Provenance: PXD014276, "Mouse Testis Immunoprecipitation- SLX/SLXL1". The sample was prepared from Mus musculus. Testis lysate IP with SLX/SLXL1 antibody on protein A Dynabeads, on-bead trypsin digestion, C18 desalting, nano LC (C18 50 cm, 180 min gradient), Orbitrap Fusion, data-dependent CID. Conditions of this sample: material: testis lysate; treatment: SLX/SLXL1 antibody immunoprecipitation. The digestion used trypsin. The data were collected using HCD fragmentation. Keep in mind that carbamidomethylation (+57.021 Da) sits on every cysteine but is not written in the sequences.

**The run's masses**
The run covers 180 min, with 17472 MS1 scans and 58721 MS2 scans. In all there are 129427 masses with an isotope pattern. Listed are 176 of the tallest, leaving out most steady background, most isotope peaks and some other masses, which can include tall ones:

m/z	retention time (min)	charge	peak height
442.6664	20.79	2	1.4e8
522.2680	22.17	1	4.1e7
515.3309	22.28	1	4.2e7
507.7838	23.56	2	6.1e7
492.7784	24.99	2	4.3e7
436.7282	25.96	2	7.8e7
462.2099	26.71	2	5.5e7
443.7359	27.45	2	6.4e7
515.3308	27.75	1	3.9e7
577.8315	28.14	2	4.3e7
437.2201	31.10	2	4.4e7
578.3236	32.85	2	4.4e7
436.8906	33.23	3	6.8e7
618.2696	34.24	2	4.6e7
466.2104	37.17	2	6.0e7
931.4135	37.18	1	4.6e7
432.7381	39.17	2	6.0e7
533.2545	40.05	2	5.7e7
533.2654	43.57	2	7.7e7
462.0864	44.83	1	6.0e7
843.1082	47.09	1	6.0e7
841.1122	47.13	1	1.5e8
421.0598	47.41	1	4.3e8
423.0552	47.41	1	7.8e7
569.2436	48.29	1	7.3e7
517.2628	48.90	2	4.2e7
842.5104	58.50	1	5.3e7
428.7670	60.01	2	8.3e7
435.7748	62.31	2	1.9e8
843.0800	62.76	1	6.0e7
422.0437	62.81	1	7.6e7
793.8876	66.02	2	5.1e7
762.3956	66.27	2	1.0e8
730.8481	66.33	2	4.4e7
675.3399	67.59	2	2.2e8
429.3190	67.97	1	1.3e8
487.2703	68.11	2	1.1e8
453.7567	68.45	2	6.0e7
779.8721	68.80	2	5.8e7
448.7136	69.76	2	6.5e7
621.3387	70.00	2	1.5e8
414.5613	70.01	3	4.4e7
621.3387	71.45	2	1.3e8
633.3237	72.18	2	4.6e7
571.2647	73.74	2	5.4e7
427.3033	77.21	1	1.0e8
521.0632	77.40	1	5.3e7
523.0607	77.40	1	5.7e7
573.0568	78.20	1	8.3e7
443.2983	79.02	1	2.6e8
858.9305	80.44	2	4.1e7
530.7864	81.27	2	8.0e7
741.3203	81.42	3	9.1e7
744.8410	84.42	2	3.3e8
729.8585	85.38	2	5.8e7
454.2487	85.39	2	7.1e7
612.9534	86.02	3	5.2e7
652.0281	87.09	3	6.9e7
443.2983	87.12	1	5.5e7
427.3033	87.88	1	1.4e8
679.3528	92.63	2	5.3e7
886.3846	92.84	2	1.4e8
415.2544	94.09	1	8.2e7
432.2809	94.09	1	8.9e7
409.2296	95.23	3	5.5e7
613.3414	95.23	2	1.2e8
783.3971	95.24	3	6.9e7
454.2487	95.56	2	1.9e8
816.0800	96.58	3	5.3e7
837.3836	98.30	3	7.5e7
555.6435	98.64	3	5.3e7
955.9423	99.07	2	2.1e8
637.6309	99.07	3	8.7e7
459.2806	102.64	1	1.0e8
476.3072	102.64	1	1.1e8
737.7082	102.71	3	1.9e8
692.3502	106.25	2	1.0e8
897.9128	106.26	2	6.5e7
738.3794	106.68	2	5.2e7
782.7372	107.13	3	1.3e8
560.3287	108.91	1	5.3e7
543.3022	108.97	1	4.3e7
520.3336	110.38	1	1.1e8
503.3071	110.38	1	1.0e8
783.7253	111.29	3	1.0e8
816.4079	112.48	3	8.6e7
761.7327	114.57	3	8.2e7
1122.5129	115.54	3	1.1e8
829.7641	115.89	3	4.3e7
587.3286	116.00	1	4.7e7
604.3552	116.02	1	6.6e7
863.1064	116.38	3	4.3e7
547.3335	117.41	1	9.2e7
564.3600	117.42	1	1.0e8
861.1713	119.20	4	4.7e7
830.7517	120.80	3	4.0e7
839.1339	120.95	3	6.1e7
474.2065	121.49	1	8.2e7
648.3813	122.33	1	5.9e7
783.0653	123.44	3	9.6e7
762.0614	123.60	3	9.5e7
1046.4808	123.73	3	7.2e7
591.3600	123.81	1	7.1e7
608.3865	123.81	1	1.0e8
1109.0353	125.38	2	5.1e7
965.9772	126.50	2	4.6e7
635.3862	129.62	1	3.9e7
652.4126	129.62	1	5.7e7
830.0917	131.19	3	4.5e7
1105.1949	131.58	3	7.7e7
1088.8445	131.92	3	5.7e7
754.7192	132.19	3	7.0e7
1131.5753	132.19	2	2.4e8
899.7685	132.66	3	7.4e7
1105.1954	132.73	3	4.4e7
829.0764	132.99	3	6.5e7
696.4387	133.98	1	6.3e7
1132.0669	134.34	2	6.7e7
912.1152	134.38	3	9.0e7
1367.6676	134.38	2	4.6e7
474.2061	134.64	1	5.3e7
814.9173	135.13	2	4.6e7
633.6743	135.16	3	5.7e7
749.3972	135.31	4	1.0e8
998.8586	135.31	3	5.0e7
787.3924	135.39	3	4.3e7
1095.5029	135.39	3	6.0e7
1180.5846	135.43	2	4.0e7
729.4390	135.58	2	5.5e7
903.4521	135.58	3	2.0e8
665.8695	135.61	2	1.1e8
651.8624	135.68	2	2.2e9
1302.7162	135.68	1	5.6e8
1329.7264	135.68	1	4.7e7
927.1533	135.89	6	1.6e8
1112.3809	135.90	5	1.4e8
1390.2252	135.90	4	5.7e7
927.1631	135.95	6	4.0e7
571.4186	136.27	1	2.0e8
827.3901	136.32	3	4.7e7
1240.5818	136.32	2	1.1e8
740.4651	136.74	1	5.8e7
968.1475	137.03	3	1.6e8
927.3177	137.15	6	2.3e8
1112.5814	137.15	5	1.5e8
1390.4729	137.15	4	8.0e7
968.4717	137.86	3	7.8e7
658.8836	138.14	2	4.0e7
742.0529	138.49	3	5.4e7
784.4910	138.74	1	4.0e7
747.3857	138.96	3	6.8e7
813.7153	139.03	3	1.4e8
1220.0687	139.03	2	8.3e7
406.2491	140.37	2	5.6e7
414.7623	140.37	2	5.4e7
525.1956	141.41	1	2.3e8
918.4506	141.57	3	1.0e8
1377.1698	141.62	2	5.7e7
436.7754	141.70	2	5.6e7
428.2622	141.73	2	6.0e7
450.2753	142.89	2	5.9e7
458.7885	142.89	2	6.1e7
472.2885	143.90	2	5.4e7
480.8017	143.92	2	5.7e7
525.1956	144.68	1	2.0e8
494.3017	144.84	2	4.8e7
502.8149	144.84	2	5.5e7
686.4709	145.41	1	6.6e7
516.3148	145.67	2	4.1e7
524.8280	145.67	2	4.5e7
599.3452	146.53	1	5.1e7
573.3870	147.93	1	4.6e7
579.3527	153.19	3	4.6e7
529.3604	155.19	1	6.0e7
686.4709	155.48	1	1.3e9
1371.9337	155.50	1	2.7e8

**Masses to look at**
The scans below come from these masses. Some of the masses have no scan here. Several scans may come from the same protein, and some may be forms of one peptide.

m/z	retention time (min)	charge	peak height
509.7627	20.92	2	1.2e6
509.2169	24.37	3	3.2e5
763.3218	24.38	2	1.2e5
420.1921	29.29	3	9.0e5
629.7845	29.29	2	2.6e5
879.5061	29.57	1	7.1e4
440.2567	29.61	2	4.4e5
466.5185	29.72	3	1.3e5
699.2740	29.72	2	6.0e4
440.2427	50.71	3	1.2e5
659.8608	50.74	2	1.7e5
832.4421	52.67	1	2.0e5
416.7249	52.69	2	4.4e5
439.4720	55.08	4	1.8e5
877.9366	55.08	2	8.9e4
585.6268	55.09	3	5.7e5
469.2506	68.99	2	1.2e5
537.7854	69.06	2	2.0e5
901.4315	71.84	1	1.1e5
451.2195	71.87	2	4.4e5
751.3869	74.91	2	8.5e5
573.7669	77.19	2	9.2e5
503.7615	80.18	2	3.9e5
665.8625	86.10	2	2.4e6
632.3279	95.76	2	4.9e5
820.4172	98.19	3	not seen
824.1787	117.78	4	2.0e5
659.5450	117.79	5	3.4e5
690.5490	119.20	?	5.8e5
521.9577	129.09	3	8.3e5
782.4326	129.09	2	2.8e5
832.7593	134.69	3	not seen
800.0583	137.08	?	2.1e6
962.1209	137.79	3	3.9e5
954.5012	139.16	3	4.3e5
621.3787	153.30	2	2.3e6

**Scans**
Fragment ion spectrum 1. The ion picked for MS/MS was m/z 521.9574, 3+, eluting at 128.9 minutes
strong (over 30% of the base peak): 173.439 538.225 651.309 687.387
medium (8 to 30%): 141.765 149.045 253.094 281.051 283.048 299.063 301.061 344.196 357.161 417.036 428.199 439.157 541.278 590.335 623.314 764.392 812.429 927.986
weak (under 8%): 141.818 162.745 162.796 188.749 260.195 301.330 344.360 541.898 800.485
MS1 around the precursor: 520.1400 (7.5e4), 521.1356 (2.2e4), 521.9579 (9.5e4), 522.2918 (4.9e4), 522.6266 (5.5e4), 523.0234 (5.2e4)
Suggested sequence: DAHDVLLLPMQALK 99%
From: Tudor domain-containing protein 6 (Tdrd6, P61407)
Fragment ions: y2 260.195; y5 590.335; y6 687.387; y6^2 344.196; b4 439.157; b5 538.225; b6 651.309; b7 764.392; a6 623.314; internal HD 253.094; internal PMQ 357.161; internal PMQA 428.199; internal PMQAL 541.278

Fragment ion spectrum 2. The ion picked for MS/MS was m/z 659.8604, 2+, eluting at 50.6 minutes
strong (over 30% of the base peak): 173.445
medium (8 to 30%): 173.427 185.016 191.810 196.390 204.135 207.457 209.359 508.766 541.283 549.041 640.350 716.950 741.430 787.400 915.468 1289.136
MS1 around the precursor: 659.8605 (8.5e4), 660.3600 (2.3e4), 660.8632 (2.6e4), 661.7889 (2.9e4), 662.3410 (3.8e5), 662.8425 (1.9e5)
Suggested sequence: RPSEAVFQTVGK 99%
From: Tudor domain-containing protein 6 (Tdrd6, P61407)
Fragment ions: y2 204.135; b5 541.283; b6 640.350; b7 787.400; b8 915.468; b9^2 508.766

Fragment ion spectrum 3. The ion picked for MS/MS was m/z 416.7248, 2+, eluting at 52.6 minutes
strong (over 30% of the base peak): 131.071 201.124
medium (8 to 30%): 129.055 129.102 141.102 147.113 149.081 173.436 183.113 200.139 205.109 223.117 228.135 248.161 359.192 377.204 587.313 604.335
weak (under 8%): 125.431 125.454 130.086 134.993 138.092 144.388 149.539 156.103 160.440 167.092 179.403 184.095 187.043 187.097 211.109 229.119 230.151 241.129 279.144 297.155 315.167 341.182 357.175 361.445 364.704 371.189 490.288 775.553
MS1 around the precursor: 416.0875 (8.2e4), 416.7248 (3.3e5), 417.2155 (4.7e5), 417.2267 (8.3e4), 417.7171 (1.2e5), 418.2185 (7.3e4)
Suggested sequence: DLNIETK 99%
From: Tudor domain-containing protein 6 (Tdrd6, P61407)
Fragment ions: y1 147.113; y2 248.161; y3 377.204; y4 490.288; y5 604.335; b2 229.119; y1-H2O 129.102; y1-NH3 130.086; y2-H2O 230.151; y3-H2O 359.192; b2-H2O 211.109; a2 201.124; a3 315.167; internal LN-CO 200.139; internal LN 228.135; internal NIE 357.175

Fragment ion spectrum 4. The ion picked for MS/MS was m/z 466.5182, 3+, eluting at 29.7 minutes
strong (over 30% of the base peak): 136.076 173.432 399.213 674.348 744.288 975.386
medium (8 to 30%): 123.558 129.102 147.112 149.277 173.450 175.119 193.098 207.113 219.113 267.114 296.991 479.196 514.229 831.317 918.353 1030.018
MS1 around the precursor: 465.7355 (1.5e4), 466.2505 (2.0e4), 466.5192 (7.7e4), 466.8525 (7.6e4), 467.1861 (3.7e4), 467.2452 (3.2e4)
Suggested sequence: AGYMGSSDDDHSR 99%
From: Tudor domain-containing protein 6 (Tdrd6, P61407)
Fragment ions: y1 175.119; y3 399.213; y4 514.229; y6 744.288; y7 831.317; y8 918.353; y9 975.386; imm. Y 136.076

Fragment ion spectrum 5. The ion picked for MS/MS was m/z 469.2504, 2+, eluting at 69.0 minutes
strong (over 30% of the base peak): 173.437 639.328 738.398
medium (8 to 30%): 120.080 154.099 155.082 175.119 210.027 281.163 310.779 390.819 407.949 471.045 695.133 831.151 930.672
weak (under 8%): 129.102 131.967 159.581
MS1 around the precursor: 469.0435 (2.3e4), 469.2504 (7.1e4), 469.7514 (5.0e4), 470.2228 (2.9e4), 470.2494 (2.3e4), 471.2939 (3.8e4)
Suggested sequence: QAVSMFVR 85%
From: Alpha-aminoadipic semialdehyde dehydrogenase (Aldh7a1, Q9DBF1)
Fragment ions: y1 175.119; y5 639.328; y6 738.398; b3-H2O 281.163; imm. F 120.080

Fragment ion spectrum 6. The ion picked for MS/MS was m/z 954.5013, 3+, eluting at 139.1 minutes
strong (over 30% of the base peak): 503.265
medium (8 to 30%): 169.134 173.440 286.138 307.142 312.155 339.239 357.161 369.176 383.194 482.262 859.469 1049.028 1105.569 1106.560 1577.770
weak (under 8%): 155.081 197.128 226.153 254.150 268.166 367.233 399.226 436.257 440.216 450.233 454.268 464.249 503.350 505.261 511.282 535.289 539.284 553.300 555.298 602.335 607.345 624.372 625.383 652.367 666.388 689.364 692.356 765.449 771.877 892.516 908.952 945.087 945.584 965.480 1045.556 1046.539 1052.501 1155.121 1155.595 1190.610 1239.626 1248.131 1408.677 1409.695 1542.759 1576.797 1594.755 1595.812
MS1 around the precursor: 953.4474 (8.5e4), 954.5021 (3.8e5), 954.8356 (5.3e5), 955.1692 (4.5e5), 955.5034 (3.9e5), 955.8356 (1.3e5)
Suggested sequence: LGPVDAVLPALCLHCSLWGLSVPVCK 99%
From: Tudor domain-containing protein 6 (Tdrd6, P61407)
Fragment ions: y2 307.142; y4 503.265; y5 602.335; y6 689.364; y8 859.469; y9 1045.556; y13 1542.759; y13^2 771.877; y18^2 1049.028; y19^2 1105.569; y20^2 1155.121; y21^2 1190.610; y22^2 1248.131; b3 268.166; b4 367.233; b5 482.262; b6 553.300; b7 652.367; b8 765.449; y22-NH3^2 1239.626; b5-H2O 464.249; b6-H2O 535.289; a4 339.239; a5 454.268; a7 624.372; internal GP 155.081; internal PV-CO 169.134; internal PV 197.128; internal GPV 254.150; internal VDA 286.138; internal PVD 312.155; internal PVC 357.161; internal GPVD 369.176; internal PVDA 383.194; internal DAVL 399.226; internal PALCL 555.298; internal PALCLH 692.356

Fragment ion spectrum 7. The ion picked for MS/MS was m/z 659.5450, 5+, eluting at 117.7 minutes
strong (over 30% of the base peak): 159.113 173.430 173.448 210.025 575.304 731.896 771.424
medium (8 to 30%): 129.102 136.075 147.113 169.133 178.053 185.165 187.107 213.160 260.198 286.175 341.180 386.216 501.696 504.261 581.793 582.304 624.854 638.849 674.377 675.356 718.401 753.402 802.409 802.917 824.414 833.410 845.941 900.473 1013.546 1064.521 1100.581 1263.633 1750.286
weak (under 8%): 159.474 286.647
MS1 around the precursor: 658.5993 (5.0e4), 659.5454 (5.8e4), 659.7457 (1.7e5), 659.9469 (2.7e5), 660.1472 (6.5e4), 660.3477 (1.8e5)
Suggested sequence: SVVLMSHLGRPDGIPMPDKYSLEPVADELK 99%
From: Phosphoglycerate kinase 2 (Pgk2, P09041)
Fragment ions: y1 147.113; y2 260.198; y4 504.261; y5 575.304; y6 674.377; y7 771.424; y7^2 386.216; y8 900.473; y9 1013.546; y10 1100.581; y11 1263.633; y14^2 802.409; b2 187.107; b3 286.175; b13^2 675.356; b14^2 731.896; b16^2 845.941; y1-H2O 129.102; y7-H2O 753.402; a2 159.113; internal VL-CO 185.165; internal VL 213.160; internal PDK 341.180; imm. Y 136.075; y14^2 iso1 802.917

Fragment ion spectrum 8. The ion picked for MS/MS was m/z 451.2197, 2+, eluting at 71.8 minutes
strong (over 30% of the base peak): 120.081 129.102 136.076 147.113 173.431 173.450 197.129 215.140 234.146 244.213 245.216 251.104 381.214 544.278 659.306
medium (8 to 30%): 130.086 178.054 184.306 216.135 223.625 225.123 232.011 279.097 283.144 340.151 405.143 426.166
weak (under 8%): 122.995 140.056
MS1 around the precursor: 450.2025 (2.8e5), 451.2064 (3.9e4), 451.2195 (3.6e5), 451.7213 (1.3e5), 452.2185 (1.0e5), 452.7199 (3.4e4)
Suggested sequence: ELDYFSK 99%
From: Phosphoglycerate kinase 2 (Pgk2, P09041)
Fragment ions: y1 147.113; y2 234.146; y3 381.214; y4 544.278; y5 659.306; y1-H2O 129.102; y1-NH3 130.086; y2-H2O 216.135; b2-H2O 225.123; b3-H2O 340.151; a2 215.140; internal DY-CO 251.104; internal DY 279.097; internal DYF 426.166; imm. F 120.081; imm. Y 136.076

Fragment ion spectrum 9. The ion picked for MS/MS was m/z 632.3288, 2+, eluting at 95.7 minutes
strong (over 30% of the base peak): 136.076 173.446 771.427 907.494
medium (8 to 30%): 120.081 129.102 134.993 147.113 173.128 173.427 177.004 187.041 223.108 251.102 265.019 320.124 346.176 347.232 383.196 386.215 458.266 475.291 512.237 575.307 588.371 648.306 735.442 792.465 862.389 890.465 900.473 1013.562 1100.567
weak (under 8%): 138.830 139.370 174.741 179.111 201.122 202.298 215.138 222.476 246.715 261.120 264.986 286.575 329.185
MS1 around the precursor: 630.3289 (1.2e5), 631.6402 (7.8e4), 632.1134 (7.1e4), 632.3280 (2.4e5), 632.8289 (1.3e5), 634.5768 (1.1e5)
Compared with scan 7, this peptide measures about 2030.05 Da lighter. Shared peaks include that scan's y1, y5, y7, y7^2, y8, y9 and y10.
Suggested sequence: YSLEPVADELK 99%
From: Phosphoglycerate kinase 2 (Pgk2, P09041)
Fragment ions: y1 147.113; y5 575.307; y7 771.427; y7^2 386.215; y8 900.473; y9 1013.562; y10 1100.567; b2 251.102; y1-H2O 129.102; b3-H2O 346.176; a2 223.108; internal PVAD 383.196; internal PVADE 512.237; imm. Y 136.076

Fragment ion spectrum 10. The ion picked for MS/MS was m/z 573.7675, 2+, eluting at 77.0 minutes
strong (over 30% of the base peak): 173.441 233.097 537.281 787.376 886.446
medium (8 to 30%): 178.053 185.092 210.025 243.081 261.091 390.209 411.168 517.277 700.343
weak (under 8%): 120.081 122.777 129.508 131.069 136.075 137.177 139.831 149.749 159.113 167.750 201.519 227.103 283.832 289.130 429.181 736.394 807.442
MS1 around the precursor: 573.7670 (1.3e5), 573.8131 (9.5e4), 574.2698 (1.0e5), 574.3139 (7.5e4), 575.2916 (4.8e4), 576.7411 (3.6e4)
Suggested sequence: EMVSYFSQR 99%
From: Tudor domain-containing protein 6 (Tdrd6, P61407)
Fragment ions: y3 390.209; y4 537.281; y5 700.343; y6 787.376; y7 886.446; b2 261.091; b2-H2O 243.081; b4-H2O 429.181; a2 233.097; imm. F 120.081; imm. Y 136.075

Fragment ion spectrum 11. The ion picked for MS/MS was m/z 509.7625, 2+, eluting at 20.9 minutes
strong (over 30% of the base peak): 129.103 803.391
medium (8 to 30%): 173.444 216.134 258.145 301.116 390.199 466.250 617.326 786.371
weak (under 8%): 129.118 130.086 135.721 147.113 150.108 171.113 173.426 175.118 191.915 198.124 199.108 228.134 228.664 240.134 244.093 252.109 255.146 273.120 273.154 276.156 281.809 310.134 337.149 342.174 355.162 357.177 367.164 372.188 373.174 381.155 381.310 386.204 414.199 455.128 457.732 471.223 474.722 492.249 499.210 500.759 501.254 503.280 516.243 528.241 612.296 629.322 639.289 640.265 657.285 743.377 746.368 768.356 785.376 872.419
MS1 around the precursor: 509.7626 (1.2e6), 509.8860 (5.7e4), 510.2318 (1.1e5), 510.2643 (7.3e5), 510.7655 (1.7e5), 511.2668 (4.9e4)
Suggested sequence: SKGENINEK 99%
From: Tudor domain-containing protein 6 (Tdrd6, P61407)
Fragment ions: y1 147.113; y2 276.156; y3 390.199; y4 503.280; y5 617.326; y6 746.368; y7 803.391; y8^2 466.250; b2 216.134; b3 273.154; b5 516.243; b6 629.322; b7 743.377; b7^2 372.188; b8 872.419; y1-H2O 129.103; y1-NH3 130.086; y2-H2O 258.145; y3-NH3 373.174; y7-H2O 785.376; y7-NH3 786.371; y8-NH3^2 457.732; b2-H2O 198.124; b2-NH3 199.108; b3-H2O 255.146; b5-NH3 499.210; b6-NH3 612.296; precursor-H2O^2 500.759; precursor-NH3^2 501.254; internal NI 228.134; internal EN 244.093; internal GEN 301.116; internal ENI 357.177; internal GENI 414.199; internal ENIN 471.223

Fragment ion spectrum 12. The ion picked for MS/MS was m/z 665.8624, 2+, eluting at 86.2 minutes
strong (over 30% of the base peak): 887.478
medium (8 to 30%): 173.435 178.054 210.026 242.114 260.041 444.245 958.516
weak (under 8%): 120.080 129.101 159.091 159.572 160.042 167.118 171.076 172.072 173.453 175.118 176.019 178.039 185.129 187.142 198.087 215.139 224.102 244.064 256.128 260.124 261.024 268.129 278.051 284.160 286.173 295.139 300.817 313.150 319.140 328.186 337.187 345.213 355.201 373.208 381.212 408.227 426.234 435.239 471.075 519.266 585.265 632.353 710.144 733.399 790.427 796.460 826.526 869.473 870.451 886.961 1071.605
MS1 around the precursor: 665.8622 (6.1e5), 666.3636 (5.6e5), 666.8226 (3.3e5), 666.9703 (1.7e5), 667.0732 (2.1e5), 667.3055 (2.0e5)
Suggested sequence: ASTLAPGTLCLAR 99%
From: Tudor domain-containing protein 6 (Tdrd6, P61407)
Fragment ions: y1 175.118; y4 519.266; y5 632.353; y6 733.399; y7 790.427; y8 887.478; y9 958.516; y10 1071.605; b3 260.124; b4 373.208; b5 444.245; y8-H2O 869.473; y8-NH3 870.451; y8-H2O^2 435.239; b3-H2O 242.114; b4-H2O 355.201; b5-H2O 426.234; a4 345.213; internal LA 185.129; internal TL-CO 187.142; internal TL 215.139; internal PGT 256.128

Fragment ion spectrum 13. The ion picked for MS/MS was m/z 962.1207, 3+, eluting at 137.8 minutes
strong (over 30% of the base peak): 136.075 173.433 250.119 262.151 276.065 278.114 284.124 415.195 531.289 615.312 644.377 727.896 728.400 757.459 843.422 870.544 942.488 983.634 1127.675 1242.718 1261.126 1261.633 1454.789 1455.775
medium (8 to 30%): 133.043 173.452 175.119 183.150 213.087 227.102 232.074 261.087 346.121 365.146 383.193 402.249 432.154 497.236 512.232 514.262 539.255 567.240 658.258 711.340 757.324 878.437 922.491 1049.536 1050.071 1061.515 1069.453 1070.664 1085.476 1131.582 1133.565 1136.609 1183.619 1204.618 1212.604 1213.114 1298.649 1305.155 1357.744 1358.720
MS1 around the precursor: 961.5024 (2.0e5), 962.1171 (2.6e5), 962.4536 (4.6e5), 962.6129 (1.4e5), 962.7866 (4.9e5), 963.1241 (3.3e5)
Suggested sequence: DCVGPEVEQACANPDN(+0.98)GSIILLENLR 99%
From: Phosphoglycerate kinase 2 (Pgk2, P09041)
Fragment ions: y1 175.119; y3 402.249; y4 531.289; y5 644.377; y6 757.459; y7 870.544; y8 983.634; y9 1070.664; y10 1127.675; y11 1242.718; y12 1357.744; y13 1454.789; y13^2 727.896; y24^2 1305.155; b2 276.065; b4 432.154; b6 658.258; b7 757.324; b10 1085.476; y4-NH3 514.262; internal GPE 284.124; internal CAN 346.121; internal VGPE 383.193; imm. C(cam) 133.043; y13^2 iso1 728.400

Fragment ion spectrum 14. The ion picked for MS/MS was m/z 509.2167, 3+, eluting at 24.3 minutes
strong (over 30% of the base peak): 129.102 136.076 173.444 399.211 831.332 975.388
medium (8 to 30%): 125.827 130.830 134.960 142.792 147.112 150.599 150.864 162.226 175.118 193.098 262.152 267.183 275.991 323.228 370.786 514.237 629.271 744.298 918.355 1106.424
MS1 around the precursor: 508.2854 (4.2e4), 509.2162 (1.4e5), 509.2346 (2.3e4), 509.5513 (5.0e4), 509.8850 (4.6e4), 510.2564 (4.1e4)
Relative to scan 4, the neutral mass is about 128.10 Da heavier. Shared peaks include that scan's y1, y3, y4, y6, y7, y8 and y9.
Suggested sequence: KAGYMGSSDDDHSR 99%
From: Tudor domain-containing protein 6 (Tdrd6, P61407)
Fragment ions: y1 175.118; y2 262.152; y3 399.211; y4 514.237; y5 629.271; y6 744.298; y7 831.332; y8 918.355; y9 975.388; y10 1106.424; imm. Y 136.076

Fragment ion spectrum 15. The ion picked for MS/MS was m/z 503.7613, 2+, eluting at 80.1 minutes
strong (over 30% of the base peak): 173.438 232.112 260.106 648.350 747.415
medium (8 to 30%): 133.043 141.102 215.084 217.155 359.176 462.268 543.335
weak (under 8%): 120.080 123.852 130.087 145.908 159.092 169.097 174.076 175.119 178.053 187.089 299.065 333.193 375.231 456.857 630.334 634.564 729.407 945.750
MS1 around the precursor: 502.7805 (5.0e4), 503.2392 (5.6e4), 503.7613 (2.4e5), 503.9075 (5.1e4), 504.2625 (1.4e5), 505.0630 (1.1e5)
Suggested sequence: CVVWSSLR 99%
From: Tudor domain-containing protein 6 (Tdrd6, P61407)
Fragment ions: y1 175.119; y3 375.231; y4 462.268; y5 648.350; y6 747.415; b2 260.106; b3 359.176; y5-H2O 630.334; y6-H2O 729.407; a1 133.043; a2 232.112; imm. W 159.092

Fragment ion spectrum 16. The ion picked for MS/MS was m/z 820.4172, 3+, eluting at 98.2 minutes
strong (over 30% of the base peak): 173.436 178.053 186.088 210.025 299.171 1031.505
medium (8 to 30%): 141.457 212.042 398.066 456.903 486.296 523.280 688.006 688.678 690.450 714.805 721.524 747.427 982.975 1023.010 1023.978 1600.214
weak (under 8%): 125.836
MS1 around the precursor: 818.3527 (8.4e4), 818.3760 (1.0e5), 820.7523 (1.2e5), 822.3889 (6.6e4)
Suggested sequence: ANLVPPYQDSVGNKNDGGFPLTR 90%
From: Tudor domain-containing protein 6 (Tdrd6, P61407)
Fragment ions: y4 486.296; y7 747.427; y18^2 982.975; y19^2 1031.505; b2 186.088; b3 299.171

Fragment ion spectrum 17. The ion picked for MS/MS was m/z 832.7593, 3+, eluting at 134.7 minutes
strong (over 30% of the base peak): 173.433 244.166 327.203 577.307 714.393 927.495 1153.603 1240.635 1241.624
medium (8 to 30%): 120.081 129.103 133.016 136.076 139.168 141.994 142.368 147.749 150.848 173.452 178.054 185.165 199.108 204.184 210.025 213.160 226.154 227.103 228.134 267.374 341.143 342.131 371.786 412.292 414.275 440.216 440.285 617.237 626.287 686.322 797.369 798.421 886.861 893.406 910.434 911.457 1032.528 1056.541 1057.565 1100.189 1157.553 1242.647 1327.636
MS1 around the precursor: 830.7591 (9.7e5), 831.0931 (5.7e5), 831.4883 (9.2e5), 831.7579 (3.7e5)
Suggested sequence: VLNLSN(+0.98)GVEETVSPENVWNGIPK 85%
From: Tudor domain-containing protein 6 (Tdrd6, P61407)
Fragment ions: y2 244.166; y4 414.275; y6 714.393; y10 1153.603; y10^2 577.307; y11 1240.635; b2 213.160; b3 327.203; b4 440.285; b8 798.421; b9 927.495; b10 1056.541; b11 1157.553; y1-H2O 129.103; y2-H2O 226.154; b9-NH3 910.434; a2 185.165; a4 412.292; internal PE-CO 199.108; internal PE 227.103; internal LN 228.134; internal PENV 440.216

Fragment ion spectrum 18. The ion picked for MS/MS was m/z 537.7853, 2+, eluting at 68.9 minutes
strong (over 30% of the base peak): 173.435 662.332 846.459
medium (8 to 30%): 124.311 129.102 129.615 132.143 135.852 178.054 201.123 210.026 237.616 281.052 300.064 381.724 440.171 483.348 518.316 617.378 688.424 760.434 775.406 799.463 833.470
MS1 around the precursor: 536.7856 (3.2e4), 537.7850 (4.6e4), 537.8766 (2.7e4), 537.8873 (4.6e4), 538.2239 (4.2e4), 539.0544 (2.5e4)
Suggested sequence: EVALMVQER 75%
From: Alpha-aminoadipic semialdehyde dehydrogenase (Aldh7a1, Q9DBF1), if the peptide is right
Fragment ions: y5 662.332; y6 775.406; y7 846.459; a2 201.123

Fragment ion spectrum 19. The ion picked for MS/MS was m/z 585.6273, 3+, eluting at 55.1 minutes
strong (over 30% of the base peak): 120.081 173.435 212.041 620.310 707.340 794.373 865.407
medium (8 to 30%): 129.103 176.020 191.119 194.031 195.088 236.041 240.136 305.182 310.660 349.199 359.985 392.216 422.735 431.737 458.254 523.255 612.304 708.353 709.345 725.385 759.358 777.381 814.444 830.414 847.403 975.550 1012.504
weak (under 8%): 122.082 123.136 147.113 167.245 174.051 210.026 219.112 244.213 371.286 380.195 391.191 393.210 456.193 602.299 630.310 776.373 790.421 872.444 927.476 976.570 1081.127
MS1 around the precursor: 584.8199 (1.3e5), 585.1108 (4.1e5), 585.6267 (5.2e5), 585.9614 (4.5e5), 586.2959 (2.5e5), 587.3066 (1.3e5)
Suggested sequence: EKKEDIFASSPMSGTK 99%
From: Tudor domain-containing protein 6 (Tdrd6, P61407)
Fragment ions: y1 147.113; y3 305.182; y4 392.216; y5 523.255; y6 620.310; y6^2 310.660; y7 707.340; y8 794.373; y9 865.407; b5 630.310; y1-H2O 129.103; y6-H2O 602.299; y9-H2O 847.403; b2-H2O 240.136; b5-H2O 612.304; b6-H2O 725.385; b7-H2O 872.444; internal FA-CO 191.119; internal FA 219.112; imm. F 120.081

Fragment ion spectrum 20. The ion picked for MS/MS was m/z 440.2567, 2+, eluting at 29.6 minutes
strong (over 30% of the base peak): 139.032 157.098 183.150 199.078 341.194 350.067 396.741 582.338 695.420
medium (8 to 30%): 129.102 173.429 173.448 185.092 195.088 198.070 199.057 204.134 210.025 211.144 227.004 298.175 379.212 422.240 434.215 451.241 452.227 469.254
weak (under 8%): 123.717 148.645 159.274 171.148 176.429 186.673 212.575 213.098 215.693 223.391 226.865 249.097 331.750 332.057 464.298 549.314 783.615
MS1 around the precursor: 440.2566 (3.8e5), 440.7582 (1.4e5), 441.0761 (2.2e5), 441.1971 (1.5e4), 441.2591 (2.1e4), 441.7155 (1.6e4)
Suggested sequence: SPLLQHGK 99%
From: Tudor domain-containing protein 6 (Tdrd6, P61407)
Fragment ions: y2 204.134; y3 341.194; y4 469.254; y5 582.338; y6 695.420; y7^2 396.741; b2 185.092; b3 298.175; y1-H2O 129.102; y4-H2O 451.241; y4-NH3 452.227; a2 157.098; internal PL-CO 183.150; internal HG 195.088; internal PL 211.144; internal LQH 379.212

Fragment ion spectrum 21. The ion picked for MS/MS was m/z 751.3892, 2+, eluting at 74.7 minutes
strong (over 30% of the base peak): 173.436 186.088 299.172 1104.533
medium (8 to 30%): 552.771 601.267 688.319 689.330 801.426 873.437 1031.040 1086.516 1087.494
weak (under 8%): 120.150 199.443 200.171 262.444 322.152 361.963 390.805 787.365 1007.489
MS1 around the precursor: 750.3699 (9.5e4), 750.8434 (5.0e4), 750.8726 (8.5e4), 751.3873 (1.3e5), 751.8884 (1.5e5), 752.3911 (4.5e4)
Against scan 16, the neutral mass is about 957.47 Da lighter. Shared peaks include scan 16's b2 and b3. Shifted by that mass, divided by the ion's charge: scan 16's y19^2 to 552.771 (y10^2 here).
Suggested sequence: ANLVPPYQDSVGNK 90%
From: Tudor domain-containing protein 6 (Tdrd6, P61407)
Fragment ions: y9 1007.489; y10 1104.533; y10^2 552.771; b2 186.088; b3 299.172; y10-H2O 1086.516; internal PPYQD 601.267

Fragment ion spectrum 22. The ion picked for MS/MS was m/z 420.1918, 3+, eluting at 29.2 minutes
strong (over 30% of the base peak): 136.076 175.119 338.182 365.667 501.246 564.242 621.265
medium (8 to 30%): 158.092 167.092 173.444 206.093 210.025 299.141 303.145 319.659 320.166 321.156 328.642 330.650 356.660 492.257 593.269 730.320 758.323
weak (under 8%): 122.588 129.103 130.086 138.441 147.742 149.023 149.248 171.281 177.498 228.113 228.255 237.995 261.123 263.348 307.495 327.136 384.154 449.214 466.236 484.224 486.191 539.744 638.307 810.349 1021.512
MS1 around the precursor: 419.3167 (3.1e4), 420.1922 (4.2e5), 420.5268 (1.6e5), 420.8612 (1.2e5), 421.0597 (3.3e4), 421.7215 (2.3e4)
Suggested sequence: YREDGHYYR 99%
From: Tudor domain-containing protein 6 (Tdrd6, P61407)
Fragment ions: y1 175.119; y2 338.182; y3 501.246; y4 638.307; y4^2 319.659; y6 810.349; b3 449.214; b4 564.242; b5 621.265; b6 758.323; y1-NH3 158.092; y2-NH3 321.156; y3-NH3 484.224; y8-NH3^2 539.744; b2-NH3 303.145; a5 593.269; internal YY-CO 299.141; internal YY 327.136; imm. Y 136.076

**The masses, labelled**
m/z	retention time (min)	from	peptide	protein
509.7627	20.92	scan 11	SKGENINEK	Tdrd6
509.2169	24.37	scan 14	KAGYMGSSDDDHSR	Tdrd6
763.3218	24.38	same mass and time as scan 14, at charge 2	KAGYMGSSDDDHSR	Tdrd6
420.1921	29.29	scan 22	YREDGHYYR	Tdrd6
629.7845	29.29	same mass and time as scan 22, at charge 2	YREDGHYYR	Tdrd6
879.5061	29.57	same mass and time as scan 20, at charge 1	SPLLQHGK	Tdrd6
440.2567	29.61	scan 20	SPLLQHGK	Tdrd6
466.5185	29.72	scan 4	AGYMGSSDDDHSR	Tdrd6
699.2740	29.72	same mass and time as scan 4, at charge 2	AGYMGSSDDDHSR	Tdrd6
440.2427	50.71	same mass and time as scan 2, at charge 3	RPSEAVFQTVGK	Tdrd6
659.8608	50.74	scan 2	RPSEAVFQTVGK	Tdrd6
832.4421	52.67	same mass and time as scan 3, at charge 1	DLNIETK	Tdrd6
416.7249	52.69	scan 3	DLNIETK	Tdrd6
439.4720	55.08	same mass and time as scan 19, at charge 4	EKKEDIFASSPMSGTK	Tdrd6
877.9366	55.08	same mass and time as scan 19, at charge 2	EKKEDIFASSPMSGTK	Tdrd6
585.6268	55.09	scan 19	EKKEDIFASSPMSGTK	Tdrd6
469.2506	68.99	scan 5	QAVSMFVR	Aldh7a1
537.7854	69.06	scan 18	EVALMVQER (uncertain)	Aldh7a1, if the peptide is right
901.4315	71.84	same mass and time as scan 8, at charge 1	ELDYFSK	Pgk2
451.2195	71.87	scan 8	ELDYFSK	Pgk2
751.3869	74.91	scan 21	ANLVPPYQDSVGNK	Tdrd6
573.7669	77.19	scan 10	EMVSYFSQR	Tdrd6
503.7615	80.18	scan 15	CVVWSSLR	Tdrd6
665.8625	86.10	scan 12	ASTLAPGTLCLAR	Tdrd6
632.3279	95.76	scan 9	YSLEPVADELK	Pgk2
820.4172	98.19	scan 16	ANLVPPYQDSVGNKNDGGFPLTR	Tdrd6
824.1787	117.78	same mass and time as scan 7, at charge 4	SVVLMSHLGRPDGIPMPDKYSLEPVADELK	Pgk2
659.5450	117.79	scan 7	SVVLMSHLGRPDGIPMPDKYSLEPVADELK	Pgk2
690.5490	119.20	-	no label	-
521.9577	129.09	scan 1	DAHDVLLLPMQALK	Tdrd6
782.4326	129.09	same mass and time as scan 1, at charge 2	DAHDVLLLPMQALK	Tdrd6
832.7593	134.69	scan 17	VLNLSN(+0.98)GVEETVSPENVWNGIPK	Tdrd6
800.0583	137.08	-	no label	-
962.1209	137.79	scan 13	DCVGPEVEQACANPDN(+0.98)GSIILLENLR	Pgk2
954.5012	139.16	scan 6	LGPVDAVLPALCLHCSLWGLSVPVCK	Tdrd6
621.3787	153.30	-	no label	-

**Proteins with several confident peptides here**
- Scans 1, 2, 3, 4, 6, 10, 11, 12, 14, 15, 16, 17, 19, 20, 21 and 22: 16 peptides of Tudor domain-containing protein 6 (Tdrd6, P61407). These scans cover residues 1036-1048, 1088-1101, 1239-1277, 1410-1444, 1581-1589, 1689-1697, 1760-1766, 1946-1967, 2034-2041, 2059-2081 and 2085-2096 of its 2134 residues.
- Scans 7, 8, 9 and 13: 4 peptides of Phosphoglycerate kinase 2 (Pgk2, P09041). These scans cover residues 57-86, 98-123 and 193-199 of its 417 residues.